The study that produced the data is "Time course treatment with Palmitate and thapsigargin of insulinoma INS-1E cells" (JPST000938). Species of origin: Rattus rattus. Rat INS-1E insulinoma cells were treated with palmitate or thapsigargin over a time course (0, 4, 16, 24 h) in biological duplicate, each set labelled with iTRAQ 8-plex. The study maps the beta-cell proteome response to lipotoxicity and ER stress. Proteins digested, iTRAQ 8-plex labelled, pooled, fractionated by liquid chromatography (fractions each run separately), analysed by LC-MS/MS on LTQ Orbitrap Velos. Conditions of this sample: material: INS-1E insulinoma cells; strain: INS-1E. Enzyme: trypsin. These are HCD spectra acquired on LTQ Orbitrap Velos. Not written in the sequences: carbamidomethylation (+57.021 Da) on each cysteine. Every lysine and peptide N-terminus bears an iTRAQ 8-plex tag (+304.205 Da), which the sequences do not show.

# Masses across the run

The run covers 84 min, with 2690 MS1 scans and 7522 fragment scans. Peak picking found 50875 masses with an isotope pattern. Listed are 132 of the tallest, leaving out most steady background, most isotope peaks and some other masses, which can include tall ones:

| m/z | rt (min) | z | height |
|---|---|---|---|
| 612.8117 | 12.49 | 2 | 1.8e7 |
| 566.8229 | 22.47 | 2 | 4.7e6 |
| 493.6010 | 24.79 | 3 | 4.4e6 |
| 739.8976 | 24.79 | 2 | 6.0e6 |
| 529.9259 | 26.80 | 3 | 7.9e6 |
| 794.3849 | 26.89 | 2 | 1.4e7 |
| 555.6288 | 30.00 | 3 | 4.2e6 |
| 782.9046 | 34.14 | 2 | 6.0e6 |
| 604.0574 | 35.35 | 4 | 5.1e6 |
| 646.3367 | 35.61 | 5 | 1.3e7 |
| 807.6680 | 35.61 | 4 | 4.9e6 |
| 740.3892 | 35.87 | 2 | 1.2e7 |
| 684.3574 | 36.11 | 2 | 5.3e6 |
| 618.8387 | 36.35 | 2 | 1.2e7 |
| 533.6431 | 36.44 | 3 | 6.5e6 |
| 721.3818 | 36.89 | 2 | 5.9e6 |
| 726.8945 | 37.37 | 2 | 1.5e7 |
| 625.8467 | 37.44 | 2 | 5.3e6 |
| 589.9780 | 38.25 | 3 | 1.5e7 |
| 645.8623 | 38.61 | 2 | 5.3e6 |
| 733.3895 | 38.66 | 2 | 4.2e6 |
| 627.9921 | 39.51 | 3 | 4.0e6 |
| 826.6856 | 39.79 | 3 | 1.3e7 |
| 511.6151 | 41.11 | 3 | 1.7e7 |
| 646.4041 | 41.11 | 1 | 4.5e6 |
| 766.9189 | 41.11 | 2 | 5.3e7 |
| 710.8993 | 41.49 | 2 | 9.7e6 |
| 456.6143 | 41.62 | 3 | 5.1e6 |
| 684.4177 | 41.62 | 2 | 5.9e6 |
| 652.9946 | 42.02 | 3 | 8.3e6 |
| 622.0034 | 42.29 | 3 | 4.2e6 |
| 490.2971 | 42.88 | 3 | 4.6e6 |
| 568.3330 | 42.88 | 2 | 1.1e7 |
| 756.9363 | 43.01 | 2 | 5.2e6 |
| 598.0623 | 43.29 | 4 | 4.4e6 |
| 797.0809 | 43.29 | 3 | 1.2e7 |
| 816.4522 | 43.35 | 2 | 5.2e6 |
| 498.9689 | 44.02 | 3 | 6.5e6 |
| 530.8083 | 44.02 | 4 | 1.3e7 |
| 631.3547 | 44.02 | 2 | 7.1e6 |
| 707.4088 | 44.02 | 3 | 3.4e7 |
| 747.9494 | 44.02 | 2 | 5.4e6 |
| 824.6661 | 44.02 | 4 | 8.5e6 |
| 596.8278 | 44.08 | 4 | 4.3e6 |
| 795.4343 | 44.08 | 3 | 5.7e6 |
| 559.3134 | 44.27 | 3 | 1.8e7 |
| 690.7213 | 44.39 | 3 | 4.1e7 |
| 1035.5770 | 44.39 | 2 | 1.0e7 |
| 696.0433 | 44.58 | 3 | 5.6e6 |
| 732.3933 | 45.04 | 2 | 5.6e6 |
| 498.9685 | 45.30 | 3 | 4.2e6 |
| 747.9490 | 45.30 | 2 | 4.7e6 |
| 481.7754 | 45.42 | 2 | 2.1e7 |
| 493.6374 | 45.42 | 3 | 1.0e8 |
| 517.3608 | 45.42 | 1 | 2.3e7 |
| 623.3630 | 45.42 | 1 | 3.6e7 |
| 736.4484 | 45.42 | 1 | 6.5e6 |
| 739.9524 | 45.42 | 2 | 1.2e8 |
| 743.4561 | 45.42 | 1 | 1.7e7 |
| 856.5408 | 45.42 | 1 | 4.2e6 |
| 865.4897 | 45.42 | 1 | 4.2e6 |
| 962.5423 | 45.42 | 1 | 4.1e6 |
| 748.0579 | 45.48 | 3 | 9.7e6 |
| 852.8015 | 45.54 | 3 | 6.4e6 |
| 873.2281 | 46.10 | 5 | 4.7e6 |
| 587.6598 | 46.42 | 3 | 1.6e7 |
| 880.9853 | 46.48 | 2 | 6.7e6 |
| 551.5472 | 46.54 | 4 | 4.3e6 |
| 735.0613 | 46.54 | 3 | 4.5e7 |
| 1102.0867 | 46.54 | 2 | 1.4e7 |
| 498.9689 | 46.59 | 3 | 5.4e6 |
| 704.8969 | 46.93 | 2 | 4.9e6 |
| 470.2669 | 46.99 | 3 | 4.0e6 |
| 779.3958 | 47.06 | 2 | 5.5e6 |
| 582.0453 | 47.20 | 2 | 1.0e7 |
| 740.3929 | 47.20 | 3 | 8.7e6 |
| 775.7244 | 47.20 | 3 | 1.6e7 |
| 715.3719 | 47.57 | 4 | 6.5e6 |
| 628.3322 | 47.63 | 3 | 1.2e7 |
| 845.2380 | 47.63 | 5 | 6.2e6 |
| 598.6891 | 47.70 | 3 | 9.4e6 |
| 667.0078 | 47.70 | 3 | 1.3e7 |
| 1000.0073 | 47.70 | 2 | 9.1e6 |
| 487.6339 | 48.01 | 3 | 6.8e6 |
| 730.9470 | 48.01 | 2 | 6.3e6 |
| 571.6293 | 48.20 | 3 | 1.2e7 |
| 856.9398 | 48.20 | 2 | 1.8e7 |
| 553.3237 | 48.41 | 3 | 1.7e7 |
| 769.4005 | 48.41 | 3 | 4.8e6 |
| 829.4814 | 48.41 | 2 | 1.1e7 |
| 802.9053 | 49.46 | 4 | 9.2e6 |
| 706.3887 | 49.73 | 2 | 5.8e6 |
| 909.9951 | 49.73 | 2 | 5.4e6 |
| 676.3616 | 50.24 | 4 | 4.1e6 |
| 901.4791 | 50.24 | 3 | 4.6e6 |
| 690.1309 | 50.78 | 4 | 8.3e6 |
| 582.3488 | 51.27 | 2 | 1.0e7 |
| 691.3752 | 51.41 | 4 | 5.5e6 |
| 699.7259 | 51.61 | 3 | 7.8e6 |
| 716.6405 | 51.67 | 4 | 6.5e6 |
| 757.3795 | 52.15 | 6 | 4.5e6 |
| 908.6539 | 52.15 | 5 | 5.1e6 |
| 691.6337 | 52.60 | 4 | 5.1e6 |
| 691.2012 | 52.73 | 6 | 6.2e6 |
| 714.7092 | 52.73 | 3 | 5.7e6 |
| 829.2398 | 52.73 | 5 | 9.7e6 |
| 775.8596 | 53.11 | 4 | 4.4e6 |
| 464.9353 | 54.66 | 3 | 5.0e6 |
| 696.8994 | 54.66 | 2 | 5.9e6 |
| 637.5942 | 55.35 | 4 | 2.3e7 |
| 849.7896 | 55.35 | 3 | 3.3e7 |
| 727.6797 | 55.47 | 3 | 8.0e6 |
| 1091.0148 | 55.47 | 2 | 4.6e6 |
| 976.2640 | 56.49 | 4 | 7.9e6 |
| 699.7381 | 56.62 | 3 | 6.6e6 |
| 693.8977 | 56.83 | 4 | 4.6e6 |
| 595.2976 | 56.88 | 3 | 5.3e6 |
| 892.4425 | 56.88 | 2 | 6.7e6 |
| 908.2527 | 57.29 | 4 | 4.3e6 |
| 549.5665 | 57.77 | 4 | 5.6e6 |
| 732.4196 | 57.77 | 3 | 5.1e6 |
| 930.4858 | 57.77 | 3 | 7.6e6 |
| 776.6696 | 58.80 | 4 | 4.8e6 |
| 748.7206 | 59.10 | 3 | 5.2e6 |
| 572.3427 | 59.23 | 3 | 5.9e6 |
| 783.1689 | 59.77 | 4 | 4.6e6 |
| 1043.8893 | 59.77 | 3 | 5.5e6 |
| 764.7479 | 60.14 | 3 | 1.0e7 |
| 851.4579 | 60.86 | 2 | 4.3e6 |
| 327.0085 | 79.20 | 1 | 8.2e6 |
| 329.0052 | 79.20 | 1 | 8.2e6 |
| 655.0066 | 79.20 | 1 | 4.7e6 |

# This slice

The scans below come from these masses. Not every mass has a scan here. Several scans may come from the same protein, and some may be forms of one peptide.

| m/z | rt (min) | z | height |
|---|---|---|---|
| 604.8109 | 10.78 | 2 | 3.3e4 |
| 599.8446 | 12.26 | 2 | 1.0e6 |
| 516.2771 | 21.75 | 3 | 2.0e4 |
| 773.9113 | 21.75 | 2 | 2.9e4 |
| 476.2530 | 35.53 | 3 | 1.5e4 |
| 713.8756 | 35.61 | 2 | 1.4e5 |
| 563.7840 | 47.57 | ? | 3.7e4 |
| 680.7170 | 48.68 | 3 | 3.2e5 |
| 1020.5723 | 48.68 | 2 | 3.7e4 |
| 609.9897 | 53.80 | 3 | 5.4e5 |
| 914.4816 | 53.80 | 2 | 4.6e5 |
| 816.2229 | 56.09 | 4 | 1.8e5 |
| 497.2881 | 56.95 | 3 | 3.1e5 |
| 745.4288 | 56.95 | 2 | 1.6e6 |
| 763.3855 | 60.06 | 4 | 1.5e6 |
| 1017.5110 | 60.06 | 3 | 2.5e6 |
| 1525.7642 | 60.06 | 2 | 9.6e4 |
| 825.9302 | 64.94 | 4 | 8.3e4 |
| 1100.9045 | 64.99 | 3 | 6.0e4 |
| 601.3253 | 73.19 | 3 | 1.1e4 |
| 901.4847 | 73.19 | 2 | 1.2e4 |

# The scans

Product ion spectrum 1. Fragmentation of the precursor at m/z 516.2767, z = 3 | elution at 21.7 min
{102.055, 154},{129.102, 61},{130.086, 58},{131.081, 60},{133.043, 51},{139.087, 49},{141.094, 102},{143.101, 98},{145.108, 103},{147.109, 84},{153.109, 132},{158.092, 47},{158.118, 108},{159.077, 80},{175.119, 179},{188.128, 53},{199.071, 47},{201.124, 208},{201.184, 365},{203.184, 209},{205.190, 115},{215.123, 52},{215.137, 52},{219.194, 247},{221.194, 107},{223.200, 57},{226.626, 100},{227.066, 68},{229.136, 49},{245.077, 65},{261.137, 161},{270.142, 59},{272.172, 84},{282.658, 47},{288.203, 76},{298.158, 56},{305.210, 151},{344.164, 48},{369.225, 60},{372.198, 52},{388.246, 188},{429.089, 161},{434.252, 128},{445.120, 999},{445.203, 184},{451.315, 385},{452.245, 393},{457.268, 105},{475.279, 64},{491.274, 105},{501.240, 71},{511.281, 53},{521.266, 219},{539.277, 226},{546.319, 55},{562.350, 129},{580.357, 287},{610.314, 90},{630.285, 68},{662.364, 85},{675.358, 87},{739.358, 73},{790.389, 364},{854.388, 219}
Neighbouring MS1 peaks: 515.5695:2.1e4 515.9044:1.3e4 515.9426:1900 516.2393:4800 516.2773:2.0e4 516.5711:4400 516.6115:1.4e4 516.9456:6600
Interpreted peaks: 451.315 is y(1) +K; 580.357 is y(2) +E; 452.245 is b(1) +M[+15.9949]; 539.277 is b(2) +S; 610.314 is b(3) +A; 739.358 is b(4) +E; 854.388 is b(5) +D; 562.350 is y(2)-H2O; 475.279 is b(2)-CH4SO; 521.266 is b(2)-H2O; 546.319 is b(3)-CH4SO; 675.358 is b(4)-CH4SO; 790.389 is b(5)-CH4SO; 511.281 is a(2); 102.055 is imm E; 305.210 is intact tag
Match: M[+15.9949]SAEDIEK
Confidence: 0.99
Source protein: Malignant T-cell-amplified sequence 1 (Mcts1, Q4G009, Rattus norvegicus)

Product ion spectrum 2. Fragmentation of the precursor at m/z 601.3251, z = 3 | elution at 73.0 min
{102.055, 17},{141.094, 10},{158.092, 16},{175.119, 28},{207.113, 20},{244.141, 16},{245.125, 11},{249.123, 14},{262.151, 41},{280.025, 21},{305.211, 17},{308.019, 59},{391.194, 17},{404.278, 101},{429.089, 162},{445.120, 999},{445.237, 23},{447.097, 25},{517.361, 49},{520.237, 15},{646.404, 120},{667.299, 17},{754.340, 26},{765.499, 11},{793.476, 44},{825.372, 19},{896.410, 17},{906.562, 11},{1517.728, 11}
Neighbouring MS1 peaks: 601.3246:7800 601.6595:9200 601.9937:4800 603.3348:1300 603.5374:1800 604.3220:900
Interpreted peaks: 175.119 is y(1) +R; 262.151 is y(2) +S; 391.194 is y(3) +E; 520.237 is y(4) +E; 667.299 is y(5) +F; 754.340 is y(6) +S; 825.372 is y(7) +A; 896.410 is y(8) +A; 404.278 is b(1) +V; 517.361 is b(2) +L; 646.404 is b(3) +E; 793.476 is b(4) +F; 906.562 is b(5) +L; 158.092 is y(1)-NH3; 244.141 is y(2)-H2O; 245.125 is y(2)-NH3; 102.055 is imm E; 305.211 is intact tag
Match: VLEFLAASFEESR
Confidence: 0.99
Source protein: Periodic tryptophan protein 2 homolog (Pwp2, D3ZV54, Rattus norvegicus)

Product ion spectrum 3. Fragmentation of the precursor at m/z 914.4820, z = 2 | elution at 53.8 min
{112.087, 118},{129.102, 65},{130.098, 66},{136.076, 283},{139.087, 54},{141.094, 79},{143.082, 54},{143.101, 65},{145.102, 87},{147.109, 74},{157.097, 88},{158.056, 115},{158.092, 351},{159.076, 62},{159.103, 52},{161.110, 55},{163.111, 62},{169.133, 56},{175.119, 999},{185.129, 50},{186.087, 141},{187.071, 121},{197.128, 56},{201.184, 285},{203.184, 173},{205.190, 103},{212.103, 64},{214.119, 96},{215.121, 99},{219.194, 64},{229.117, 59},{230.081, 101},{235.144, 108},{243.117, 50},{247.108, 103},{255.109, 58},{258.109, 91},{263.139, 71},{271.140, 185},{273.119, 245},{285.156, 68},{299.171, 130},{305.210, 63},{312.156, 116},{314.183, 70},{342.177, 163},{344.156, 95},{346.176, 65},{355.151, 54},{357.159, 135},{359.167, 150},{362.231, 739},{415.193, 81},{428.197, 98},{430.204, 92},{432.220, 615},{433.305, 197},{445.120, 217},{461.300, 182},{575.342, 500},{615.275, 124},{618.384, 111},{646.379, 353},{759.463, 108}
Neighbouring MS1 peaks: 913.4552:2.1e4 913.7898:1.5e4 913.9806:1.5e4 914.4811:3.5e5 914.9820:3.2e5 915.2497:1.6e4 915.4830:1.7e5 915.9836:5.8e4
Interpreted peaks: 175.119 is y(1) +R; 432.220 is y(4) +AAD; 362.231 is b(1) +G; 461.300 is b(2) +V; 575.342 is b(3) +N; 646.379 is b(4) +A; 759.463 is b(5) +I; 158.092 is y(1)-NH3; 273.119 is y(2)-NH3; 344.156 is y(3)-NH3; 415.193 is y(4)-NH3; 433.305 is a(2); 618.384 is a(4); 143.082 is internal AA; 159.076 is internal DA-CO; 185.129 is internal AI; 186.087 is internal NA; 187.071 is internal DA; 214.119 is internal VN; 229.117 is internal ID; 235.144 is internal VY-CO; 258.109 is internal DAA; 263.139 is internal VY; 285.156 is internal VNA; 299.171 is internal NAI; 112.087 is imm R-NH3; 136.076 is imm Y; 305.210 is intact tag
Match: GVNAIVYM[+15.9949]IDAADR
Confidence: 0.99
Source protein: ADP-ribosylation factor-like protein 8B (Arl8b, Q66HA6, Rattus norvegicus)

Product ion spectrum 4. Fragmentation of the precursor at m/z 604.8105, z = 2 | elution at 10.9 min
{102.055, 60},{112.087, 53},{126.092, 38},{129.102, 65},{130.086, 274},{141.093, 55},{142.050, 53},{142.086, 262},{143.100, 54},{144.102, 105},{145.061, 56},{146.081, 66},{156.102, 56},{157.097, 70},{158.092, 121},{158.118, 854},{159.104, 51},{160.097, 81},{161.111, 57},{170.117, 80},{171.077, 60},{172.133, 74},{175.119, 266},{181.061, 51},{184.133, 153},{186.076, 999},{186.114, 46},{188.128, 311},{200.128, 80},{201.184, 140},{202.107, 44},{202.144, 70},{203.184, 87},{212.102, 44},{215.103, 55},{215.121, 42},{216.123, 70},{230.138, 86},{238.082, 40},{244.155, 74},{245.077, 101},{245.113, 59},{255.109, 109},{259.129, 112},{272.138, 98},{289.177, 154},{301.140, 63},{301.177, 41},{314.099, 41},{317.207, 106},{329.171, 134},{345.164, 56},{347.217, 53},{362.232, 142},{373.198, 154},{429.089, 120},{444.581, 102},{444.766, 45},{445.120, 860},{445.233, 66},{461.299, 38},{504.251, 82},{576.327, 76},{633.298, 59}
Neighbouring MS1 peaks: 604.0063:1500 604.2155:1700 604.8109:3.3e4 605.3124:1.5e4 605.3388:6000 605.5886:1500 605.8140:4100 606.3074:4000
Interpreted peaks: 175.119 is y(1) +R; 504.251 is y(5); 633.298 is y(6) +E; 362.232 is b(1) +G; 461.299 is b(2) +V; 576.327 is b(3) +D; 158.092 is y(1)-NH3; 272.138 is y(2)-NH3; 102.055 is imm E; 112.087 is imm R-NH3
Match: GVDESGANR
Confidence: 0.90
Source protein: Heat shock 70 kDa protein 14 (Hspa14, Q6AYB4, Rattus norvegicus)

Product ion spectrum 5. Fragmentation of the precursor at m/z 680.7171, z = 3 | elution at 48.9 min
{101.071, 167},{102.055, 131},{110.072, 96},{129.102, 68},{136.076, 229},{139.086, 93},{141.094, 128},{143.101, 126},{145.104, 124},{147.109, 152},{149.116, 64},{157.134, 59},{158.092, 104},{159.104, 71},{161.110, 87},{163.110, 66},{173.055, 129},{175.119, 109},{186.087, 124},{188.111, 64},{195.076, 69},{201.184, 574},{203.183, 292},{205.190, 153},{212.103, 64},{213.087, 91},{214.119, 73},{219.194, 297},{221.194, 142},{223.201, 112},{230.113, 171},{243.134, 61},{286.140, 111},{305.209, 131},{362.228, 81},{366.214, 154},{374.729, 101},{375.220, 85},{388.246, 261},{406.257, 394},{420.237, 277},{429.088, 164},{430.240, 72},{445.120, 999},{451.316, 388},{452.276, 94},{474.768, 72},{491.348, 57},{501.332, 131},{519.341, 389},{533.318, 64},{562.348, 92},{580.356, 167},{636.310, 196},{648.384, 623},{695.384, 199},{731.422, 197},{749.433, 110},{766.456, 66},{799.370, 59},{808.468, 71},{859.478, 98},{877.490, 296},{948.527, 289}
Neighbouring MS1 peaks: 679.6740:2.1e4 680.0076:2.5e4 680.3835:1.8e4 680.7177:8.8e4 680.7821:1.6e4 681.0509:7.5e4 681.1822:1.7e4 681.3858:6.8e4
Interpreted peaks: 451.316 is y(1) +K; 580.356 is y(2) +E; 695.384 is y(3) +D; 808.468 is y(4) +L; 406.257 is b(1) +T; 519.341 is b(2) +I; 648.384 is b(3) +E; 749.433 is b(4) +T; 877.490 is b(5) +Q; 948.527 is b(6) +A; 562.348 is y(2)-H2O; 501.332 is b(2)-H2O; 731.422 is b(4)-H2O; 859.478 is b(5)-H2O; 491.348 is a(2); 101.071 is imm Q; 102.055 is imm E; 305.209 is intact tag
Match: TIETQAVNALDEK
Confidence: 0.99
Source protein: Leucine zipper transcription factor-like protein 1 (Lztfl1, Q562C6, Rattus norvegicus)

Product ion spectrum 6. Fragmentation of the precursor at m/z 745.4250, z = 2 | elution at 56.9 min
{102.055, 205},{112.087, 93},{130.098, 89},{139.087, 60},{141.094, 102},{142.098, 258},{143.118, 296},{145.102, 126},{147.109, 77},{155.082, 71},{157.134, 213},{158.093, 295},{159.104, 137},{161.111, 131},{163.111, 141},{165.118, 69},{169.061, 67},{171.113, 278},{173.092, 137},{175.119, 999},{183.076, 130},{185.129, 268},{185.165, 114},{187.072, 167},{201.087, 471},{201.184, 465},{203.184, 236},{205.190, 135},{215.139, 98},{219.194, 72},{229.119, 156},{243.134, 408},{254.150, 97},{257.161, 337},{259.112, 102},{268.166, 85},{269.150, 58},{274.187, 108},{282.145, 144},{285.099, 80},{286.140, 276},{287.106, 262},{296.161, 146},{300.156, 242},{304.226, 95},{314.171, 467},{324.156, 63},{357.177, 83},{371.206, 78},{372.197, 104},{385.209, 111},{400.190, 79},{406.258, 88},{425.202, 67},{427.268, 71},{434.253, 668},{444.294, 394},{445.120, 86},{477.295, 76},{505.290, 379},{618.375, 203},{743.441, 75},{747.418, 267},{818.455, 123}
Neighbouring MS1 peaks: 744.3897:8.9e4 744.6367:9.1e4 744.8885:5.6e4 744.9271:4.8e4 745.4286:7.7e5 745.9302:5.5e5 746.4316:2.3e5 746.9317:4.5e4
Interpreted peaks: 175.119 is y(1) +R; 274.187 is y(2) +V; 444.294 is y(4) +GL; 743.441 is y(7) +AVE; 434.253 is b(1) +E; 505.290 is b(2) +A; 618.375 is b(3) +L; 747.418 is b(4) +E; 818.455 is b(5) +A; 158.093 is y(1)-NH3; 257.161 is y(2)-NH3; 427.268 is y(4)-NH3; 406.258 is a(1); 477.295 is a(2); 282.145 is internal EAV-H2O; 286.140 is internal VEG; 296.161 is internal ALE-H2O; 300.156 is internal EAV; 314.171 is internal ALE; 357.177 is internal AVEG; 385.209 is internal ALEA; 102.055 is imm E; 112.087 is imm R-NH3
Match: EALEAVEGLVR
Confidence: 0.99
Source protein: Cytoskeleton-associated protein 5 (Ckap5, A0A8I6ALB1, Rattus norvegicus)

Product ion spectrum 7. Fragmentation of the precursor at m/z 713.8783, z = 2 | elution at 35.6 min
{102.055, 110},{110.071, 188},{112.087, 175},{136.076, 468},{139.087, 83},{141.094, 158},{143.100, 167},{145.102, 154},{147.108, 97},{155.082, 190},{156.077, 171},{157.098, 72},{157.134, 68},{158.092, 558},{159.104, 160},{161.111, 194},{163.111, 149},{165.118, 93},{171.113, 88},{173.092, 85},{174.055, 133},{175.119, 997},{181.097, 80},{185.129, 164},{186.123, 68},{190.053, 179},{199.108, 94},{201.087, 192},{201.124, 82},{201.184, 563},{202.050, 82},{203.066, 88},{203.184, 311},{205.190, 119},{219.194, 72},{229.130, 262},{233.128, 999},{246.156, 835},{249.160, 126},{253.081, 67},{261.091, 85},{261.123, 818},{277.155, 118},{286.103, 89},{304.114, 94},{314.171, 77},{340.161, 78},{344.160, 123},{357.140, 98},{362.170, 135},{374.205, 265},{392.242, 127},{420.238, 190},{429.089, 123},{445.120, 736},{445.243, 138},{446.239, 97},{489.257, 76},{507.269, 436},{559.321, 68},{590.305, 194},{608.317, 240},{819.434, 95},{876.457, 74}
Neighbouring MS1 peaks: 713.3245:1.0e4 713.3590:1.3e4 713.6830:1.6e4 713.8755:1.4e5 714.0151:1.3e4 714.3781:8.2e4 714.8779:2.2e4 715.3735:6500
Interpreted peaks: 175.119 is y(1) +R; 246.156 is y(2) +A; 446.239 is y(4) +AE; 559.321 is y(5) +L; 819.434 is y(7) +PY; 392.242 is b(1) +S; 507.269 is b(2) +D; 608.317 is b(3) +T; 158.092 is y(1)-NH3; 229.130 is y(2)-NH3; 489.257 is b(2)-H2O; 590.305 is b(3)-H2O; 314.171 is internal LAE; 344.160 is internal TPY-H2O; 362.170 is internal TPY; 374.205 is internal PYL; 445.243 is internal PYLA; 102.055 is imm E; 112.087 is imm R-NH3; 136.076 is imm Y
Match: SDTPYLAEAR
Confidence: 0.99
Source protein: Phosphatase and actin regulator 1 (Phactr1, P62024, Rattus norvegicus)

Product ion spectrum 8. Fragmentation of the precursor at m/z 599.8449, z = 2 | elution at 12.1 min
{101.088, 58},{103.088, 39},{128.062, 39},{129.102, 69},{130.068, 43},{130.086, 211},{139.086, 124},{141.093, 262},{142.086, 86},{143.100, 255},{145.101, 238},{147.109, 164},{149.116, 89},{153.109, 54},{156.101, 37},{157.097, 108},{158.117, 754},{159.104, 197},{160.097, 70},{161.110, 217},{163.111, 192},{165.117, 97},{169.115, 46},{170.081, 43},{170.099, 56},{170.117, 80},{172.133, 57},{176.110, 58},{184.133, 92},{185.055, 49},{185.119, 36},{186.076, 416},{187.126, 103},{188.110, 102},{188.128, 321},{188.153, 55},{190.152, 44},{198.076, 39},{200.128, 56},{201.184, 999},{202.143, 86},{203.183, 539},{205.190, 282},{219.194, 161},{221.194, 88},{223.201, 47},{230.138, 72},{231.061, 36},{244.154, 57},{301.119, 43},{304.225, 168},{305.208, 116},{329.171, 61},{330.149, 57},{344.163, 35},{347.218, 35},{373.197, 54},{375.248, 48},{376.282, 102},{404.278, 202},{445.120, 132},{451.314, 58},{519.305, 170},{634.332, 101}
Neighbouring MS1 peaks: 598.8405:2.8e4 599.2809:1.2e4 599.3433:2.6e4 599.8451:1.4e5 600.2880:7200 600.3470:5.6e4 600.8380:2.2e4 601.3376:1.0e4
Interpreted peaks: none
Match: no peptide assigned

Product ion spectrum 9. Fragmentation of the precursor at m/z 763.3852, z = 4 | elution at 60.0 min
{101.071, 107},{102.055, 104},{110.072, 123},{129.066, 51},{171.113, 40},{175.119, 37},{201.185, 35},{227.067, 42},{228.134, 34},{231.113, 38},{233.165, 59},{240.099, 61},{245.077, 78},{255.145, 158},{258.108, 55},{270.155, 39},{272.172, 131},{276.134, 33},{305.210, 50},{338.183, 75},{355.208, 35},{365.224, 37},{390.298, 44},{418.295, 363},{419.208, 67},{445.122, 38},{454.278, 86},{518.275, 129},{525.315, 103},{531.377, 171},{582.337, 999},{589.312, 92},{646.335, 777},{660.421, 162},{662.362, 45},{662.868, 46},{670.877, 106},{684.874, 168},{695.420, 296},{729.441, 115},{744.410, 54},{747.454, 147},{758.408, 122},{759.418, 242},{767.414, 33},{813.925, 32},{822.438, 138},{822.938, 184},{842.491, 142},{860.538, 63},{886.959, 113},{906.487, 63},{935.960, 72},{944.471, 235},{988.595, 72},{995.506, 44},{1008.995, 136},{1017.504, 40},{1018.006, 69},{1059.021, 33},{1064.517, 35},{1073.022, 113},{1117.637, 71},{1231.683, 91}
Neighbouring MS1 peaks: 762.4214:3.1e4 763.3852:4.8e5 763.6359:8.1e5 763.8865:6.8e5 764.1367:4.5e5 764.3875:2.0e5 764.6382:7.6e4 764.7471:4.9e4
Interpreted peaks: 175.119 is y(1) +R; 272.172 is y(2) +P; 419.208 is y(3) +M[+15.9949]; 518.275 is y(4) +V; 589.312 is y(5) +A; 646.335 is y(6) +G; 759.418 is y(7) +L; 906.487 is y(8) +F; 418.295 is b(1) +L; 531.377 is b(2) +L; 660.421 is b(3) +E; 747.454 is b(4) +S; 860.538 is b(5) +L; 988.595 is b(6) +Q; 1117.637 is b(7) +E; 1231.683 is b(8) +N; 684.874 is b(9)++ +H; 758.408 is b(10)++ +F; 822.438 is b(11)++ +Q; 886.959 is b(12)++ +E; 944.471 is b(13)++ +D; 1008.995 is b(14)++ +E; 1073.022 is b(15)++ +Q; 255.145 is y(2)-NH3; 355.208 is y(3)-CH4SO; 454.278 is y(4)-CH4SO; 525.315 is y(5)-CH4SO; 582.337 is y(6)-CH4SO; 695.420 is y(7)-CH4SO; 842.491 is y(8)-CH4SO; 729.441 is b(4)-H2O; 813.925 is b(11)-NH3++; 935.960 is b(13)-NH3++; 1064.517 is b(15)-NH3++; 390.298 is a(1); 1017.504 is parent+++; 129.066 is internal GA; 171.113 is internal LG; 227.067 is internal ED-H2O; 228.134 is internal GAV; 240.099 is internal QE-H2O; 245.077 is internal ED; 258.108 is internal QE; 276.134 is internal FQ; 101.071 is imm Q; 102.055 is imm E; 110.072 is imm H; 305.210 is intact tag; 822.938 is b(11)++ M+1
Match: LLESLQENHFQEDEQFLGAVM[+15.9949]PR
Confidence: 0.99
Source protein: Selenide, water dikinase 1 (Sephs1, A6JLZ9, Rattus norvegicus)

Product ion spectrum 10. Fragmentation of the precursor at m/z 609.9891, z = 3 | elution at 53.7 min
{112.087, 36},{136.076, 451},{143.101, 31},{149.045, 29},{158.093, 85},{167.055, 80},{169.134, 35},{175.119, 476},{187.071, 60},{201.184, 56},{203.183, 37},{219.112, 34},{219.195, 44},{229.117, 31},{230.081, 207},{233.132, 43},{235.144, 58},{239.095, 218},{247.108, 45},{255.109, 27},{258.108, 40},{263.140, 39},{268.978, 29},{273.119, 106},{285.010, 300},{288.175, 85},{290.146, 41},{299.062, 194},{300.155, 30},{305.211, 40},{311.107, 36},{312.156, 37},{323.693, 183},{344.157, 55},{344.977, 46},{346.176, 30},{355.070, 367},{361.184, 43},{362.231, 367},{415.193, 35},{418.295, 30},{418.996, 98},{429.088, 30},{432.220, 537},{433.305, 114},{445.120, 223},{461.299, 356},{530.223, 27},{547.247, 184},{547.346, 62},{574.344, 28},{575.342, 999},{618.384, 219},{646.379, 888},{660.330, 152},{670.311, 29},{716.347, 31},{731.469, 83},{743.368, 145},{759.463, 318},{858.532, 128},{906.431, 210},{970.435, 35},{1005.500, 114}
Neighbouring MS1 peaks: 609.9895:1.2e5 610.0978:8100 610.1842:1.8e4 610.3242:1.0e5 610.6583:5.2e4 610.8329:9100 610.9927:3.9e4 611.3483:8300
Same neutral mass as scan 3, at another charge and at about the same time. Shared peaks include that scan's b(1), b(2), b(3), b(4), b(5), y(1) and y(4).
Interpreted peaks: 175.119 is y(1) +R; 290.146 is y(2) +D; 361.184 is y(3) +A; 432.220 is y(4) +A; 547.247 is y(5) +D; 660.330 is y(6) +I; 970.435 is y(8) +YM[+15.9949]; 362.231 is b(1) +G; 461.299 is b(2) +V; 575.342 is b(3) +N; 646.379 is b(4) +A; 759.463 is b(5) +I; 858.532 is b(6) +V; 158.093 is y(1)-NH3; 273.119 is y(2)-NH3; 344.157 is y(3)-NH3; 415.193 is y(4)-NH3; 530.223 is y(5)-NH3; 743.368 is y(7)-CH4SO; 906.431 is y(8)-CH4SO; 1005.500 is y(9)-CH4SO; 433.305 is a(2); 547.346 is a(3); 618.384 is a(4); 731.469 is a(5); 187.071 is internal DA; 229.117 is internal ID; 235.144 is internal VY-CO; 258.108 is internal DAA; 263.140 is internal VY; 300.155 is internal IDA; 311.107 is internal YM[+15.9949]; 112.087 is imm R-NH3; 136.076 is imm Y; 305.211 is intact tag
Match: GVNAIVYM[+15.9949]IDAADR
Confidence: 0.99
Source protein: ADP-ribosylation factor-like protein 8B (Arl8b, Q66HA6, Rattus norvegicus)

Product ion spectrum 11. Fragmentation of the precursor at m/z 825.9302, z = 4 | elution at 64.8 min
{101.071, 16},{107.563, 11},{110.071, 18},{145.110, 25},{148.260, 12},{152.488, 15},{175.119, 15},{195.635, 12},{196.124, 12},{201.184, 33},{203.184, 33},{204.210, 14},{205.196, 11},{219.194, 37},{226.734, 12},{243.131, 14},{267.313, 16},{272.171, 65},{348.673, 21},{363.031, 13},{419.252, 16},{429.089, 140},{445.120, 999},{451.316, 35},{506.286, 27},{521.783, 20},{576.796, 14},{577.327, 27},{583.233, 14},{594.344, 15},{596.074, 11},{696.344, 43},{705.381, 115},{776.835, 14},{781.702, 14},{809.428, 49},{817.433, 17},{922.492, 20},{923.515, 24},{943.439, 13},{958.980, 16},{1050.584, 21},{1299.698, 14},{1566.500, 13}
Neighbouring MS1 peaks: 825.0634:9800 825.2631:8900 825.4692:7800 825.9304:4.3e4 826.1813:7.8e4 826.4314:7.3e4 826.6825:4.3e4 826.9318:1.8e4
Interpreted peaks: 175.119 is y(1) +R; 272.171 is y(2) +P; 696.344 is y(6); 348.673 is y(6)++; 809.428 is y(7) +I; 922.492 is y(8) +I; 1050.584 is y(9) +Q; 419.252 is b(1) +N; 506.286 is b(2) +S; 577.327 is b(3) +A; 705.381 is b(4) +Q; 583.233 is internal PPESGD; 101.071 is imm Q; 110.071 is imm H
Match: NSAQPPPESGDLPTIEEALQIIHSAEPR
Confidence: 0.90
Source protein: Calmodulin regulated spectrin-associated protein family, member 3 (Camsap3, A0A8I6AHT4, Rattus norvegicus)

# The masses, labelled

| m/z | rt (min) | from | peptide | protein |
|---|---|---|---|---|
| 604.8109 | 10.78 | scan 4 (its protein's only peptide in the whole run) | GVDESGANR | Hspa14 (rests on one peptide) |
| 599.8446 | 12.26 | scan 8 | unknown | - |
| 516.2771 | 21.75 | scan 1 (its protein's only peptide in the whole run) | M[+15.9949]SAEDIEK | Mcts1 (rests on one peptide) |
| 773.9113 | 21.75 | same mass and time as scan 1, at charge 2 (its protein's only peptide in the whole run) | M[+15.9949]SAEDIEK | Mcts1 (rests on one peptide) |
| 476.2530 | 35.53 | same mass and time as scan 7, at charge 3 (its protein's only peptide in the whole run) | SDTPYLAEAR | Phactr1 (rests on one peptide) |
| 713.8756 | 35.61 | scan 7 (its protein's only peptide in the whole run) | SDTPYLAEAR | Phactr1 (rests on one peptide) |
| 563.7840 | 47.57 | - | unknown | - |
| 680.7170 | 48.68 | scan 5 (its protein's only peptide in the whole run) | TIETQAVNALDEK | Lztfl1 (rests on one peptide) |
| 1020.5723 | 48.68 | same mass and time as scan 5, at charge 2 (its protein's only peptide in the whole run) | TIETQAVNALDEK | Lztfl1 (rests on one peptide) |
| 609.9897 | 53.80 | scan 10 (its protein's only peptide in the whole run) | GVNAIVYM[+15.9949]IDAADR | Arl8b (rests on one peptide) |
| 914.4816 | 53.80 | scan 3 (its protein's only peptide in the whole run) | GVNAIVYM[+15.9949]IDAADR | Arl8b (rests on one peptide) |
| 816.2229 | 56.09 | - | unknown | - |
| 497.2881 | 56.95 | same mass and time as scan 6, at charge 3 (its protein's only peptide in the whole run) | EALEAVEGLVR | Ckap5 (rests on one peptide) |
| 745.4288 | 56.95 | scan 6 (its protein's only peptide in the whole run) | EALEAVEGLVR | Ckap5 (rests on one peptide) |
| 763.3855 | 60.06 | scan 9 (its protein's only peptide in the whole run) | LLESLQENHFQEDEQFLGAVM[+15.9949]PR | Sephs1 (rests on one peptide) |
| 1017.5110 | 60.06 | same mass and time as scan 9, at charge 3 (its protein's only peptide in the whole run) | LLESLQENHFQEDEQFLGAVM[+15.9949]PR | Sephs1 (rests on one peptide) |
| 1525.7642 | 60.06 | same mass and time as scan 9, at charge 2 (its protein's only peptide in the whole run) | LLESLQENHFQEDEQFLGAVM[+15.9949]PR | Sephs1 (rests on one peptide) |
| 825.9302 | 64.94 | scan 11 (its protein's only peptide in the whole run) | NSAQPPPESGDLPTIEEALQIIHSAEPR | Camsap3 (rests on one peptide) |
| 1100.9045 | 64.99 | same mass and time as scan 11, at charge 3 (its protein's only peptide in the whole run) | NSAQPPPESGDLPTIEEALQIIHSAEPR | Camsap3 (rests on one peptide) |
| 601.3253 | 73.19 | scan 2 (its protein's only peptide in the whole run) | VLEFLAASFEESR | Pwp2 (rests on one peptide) |
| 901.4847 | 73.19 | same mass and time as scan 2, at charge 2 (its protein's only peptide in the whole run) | VLEFLAASFEESR | Pwp2 (rests on one peptide) |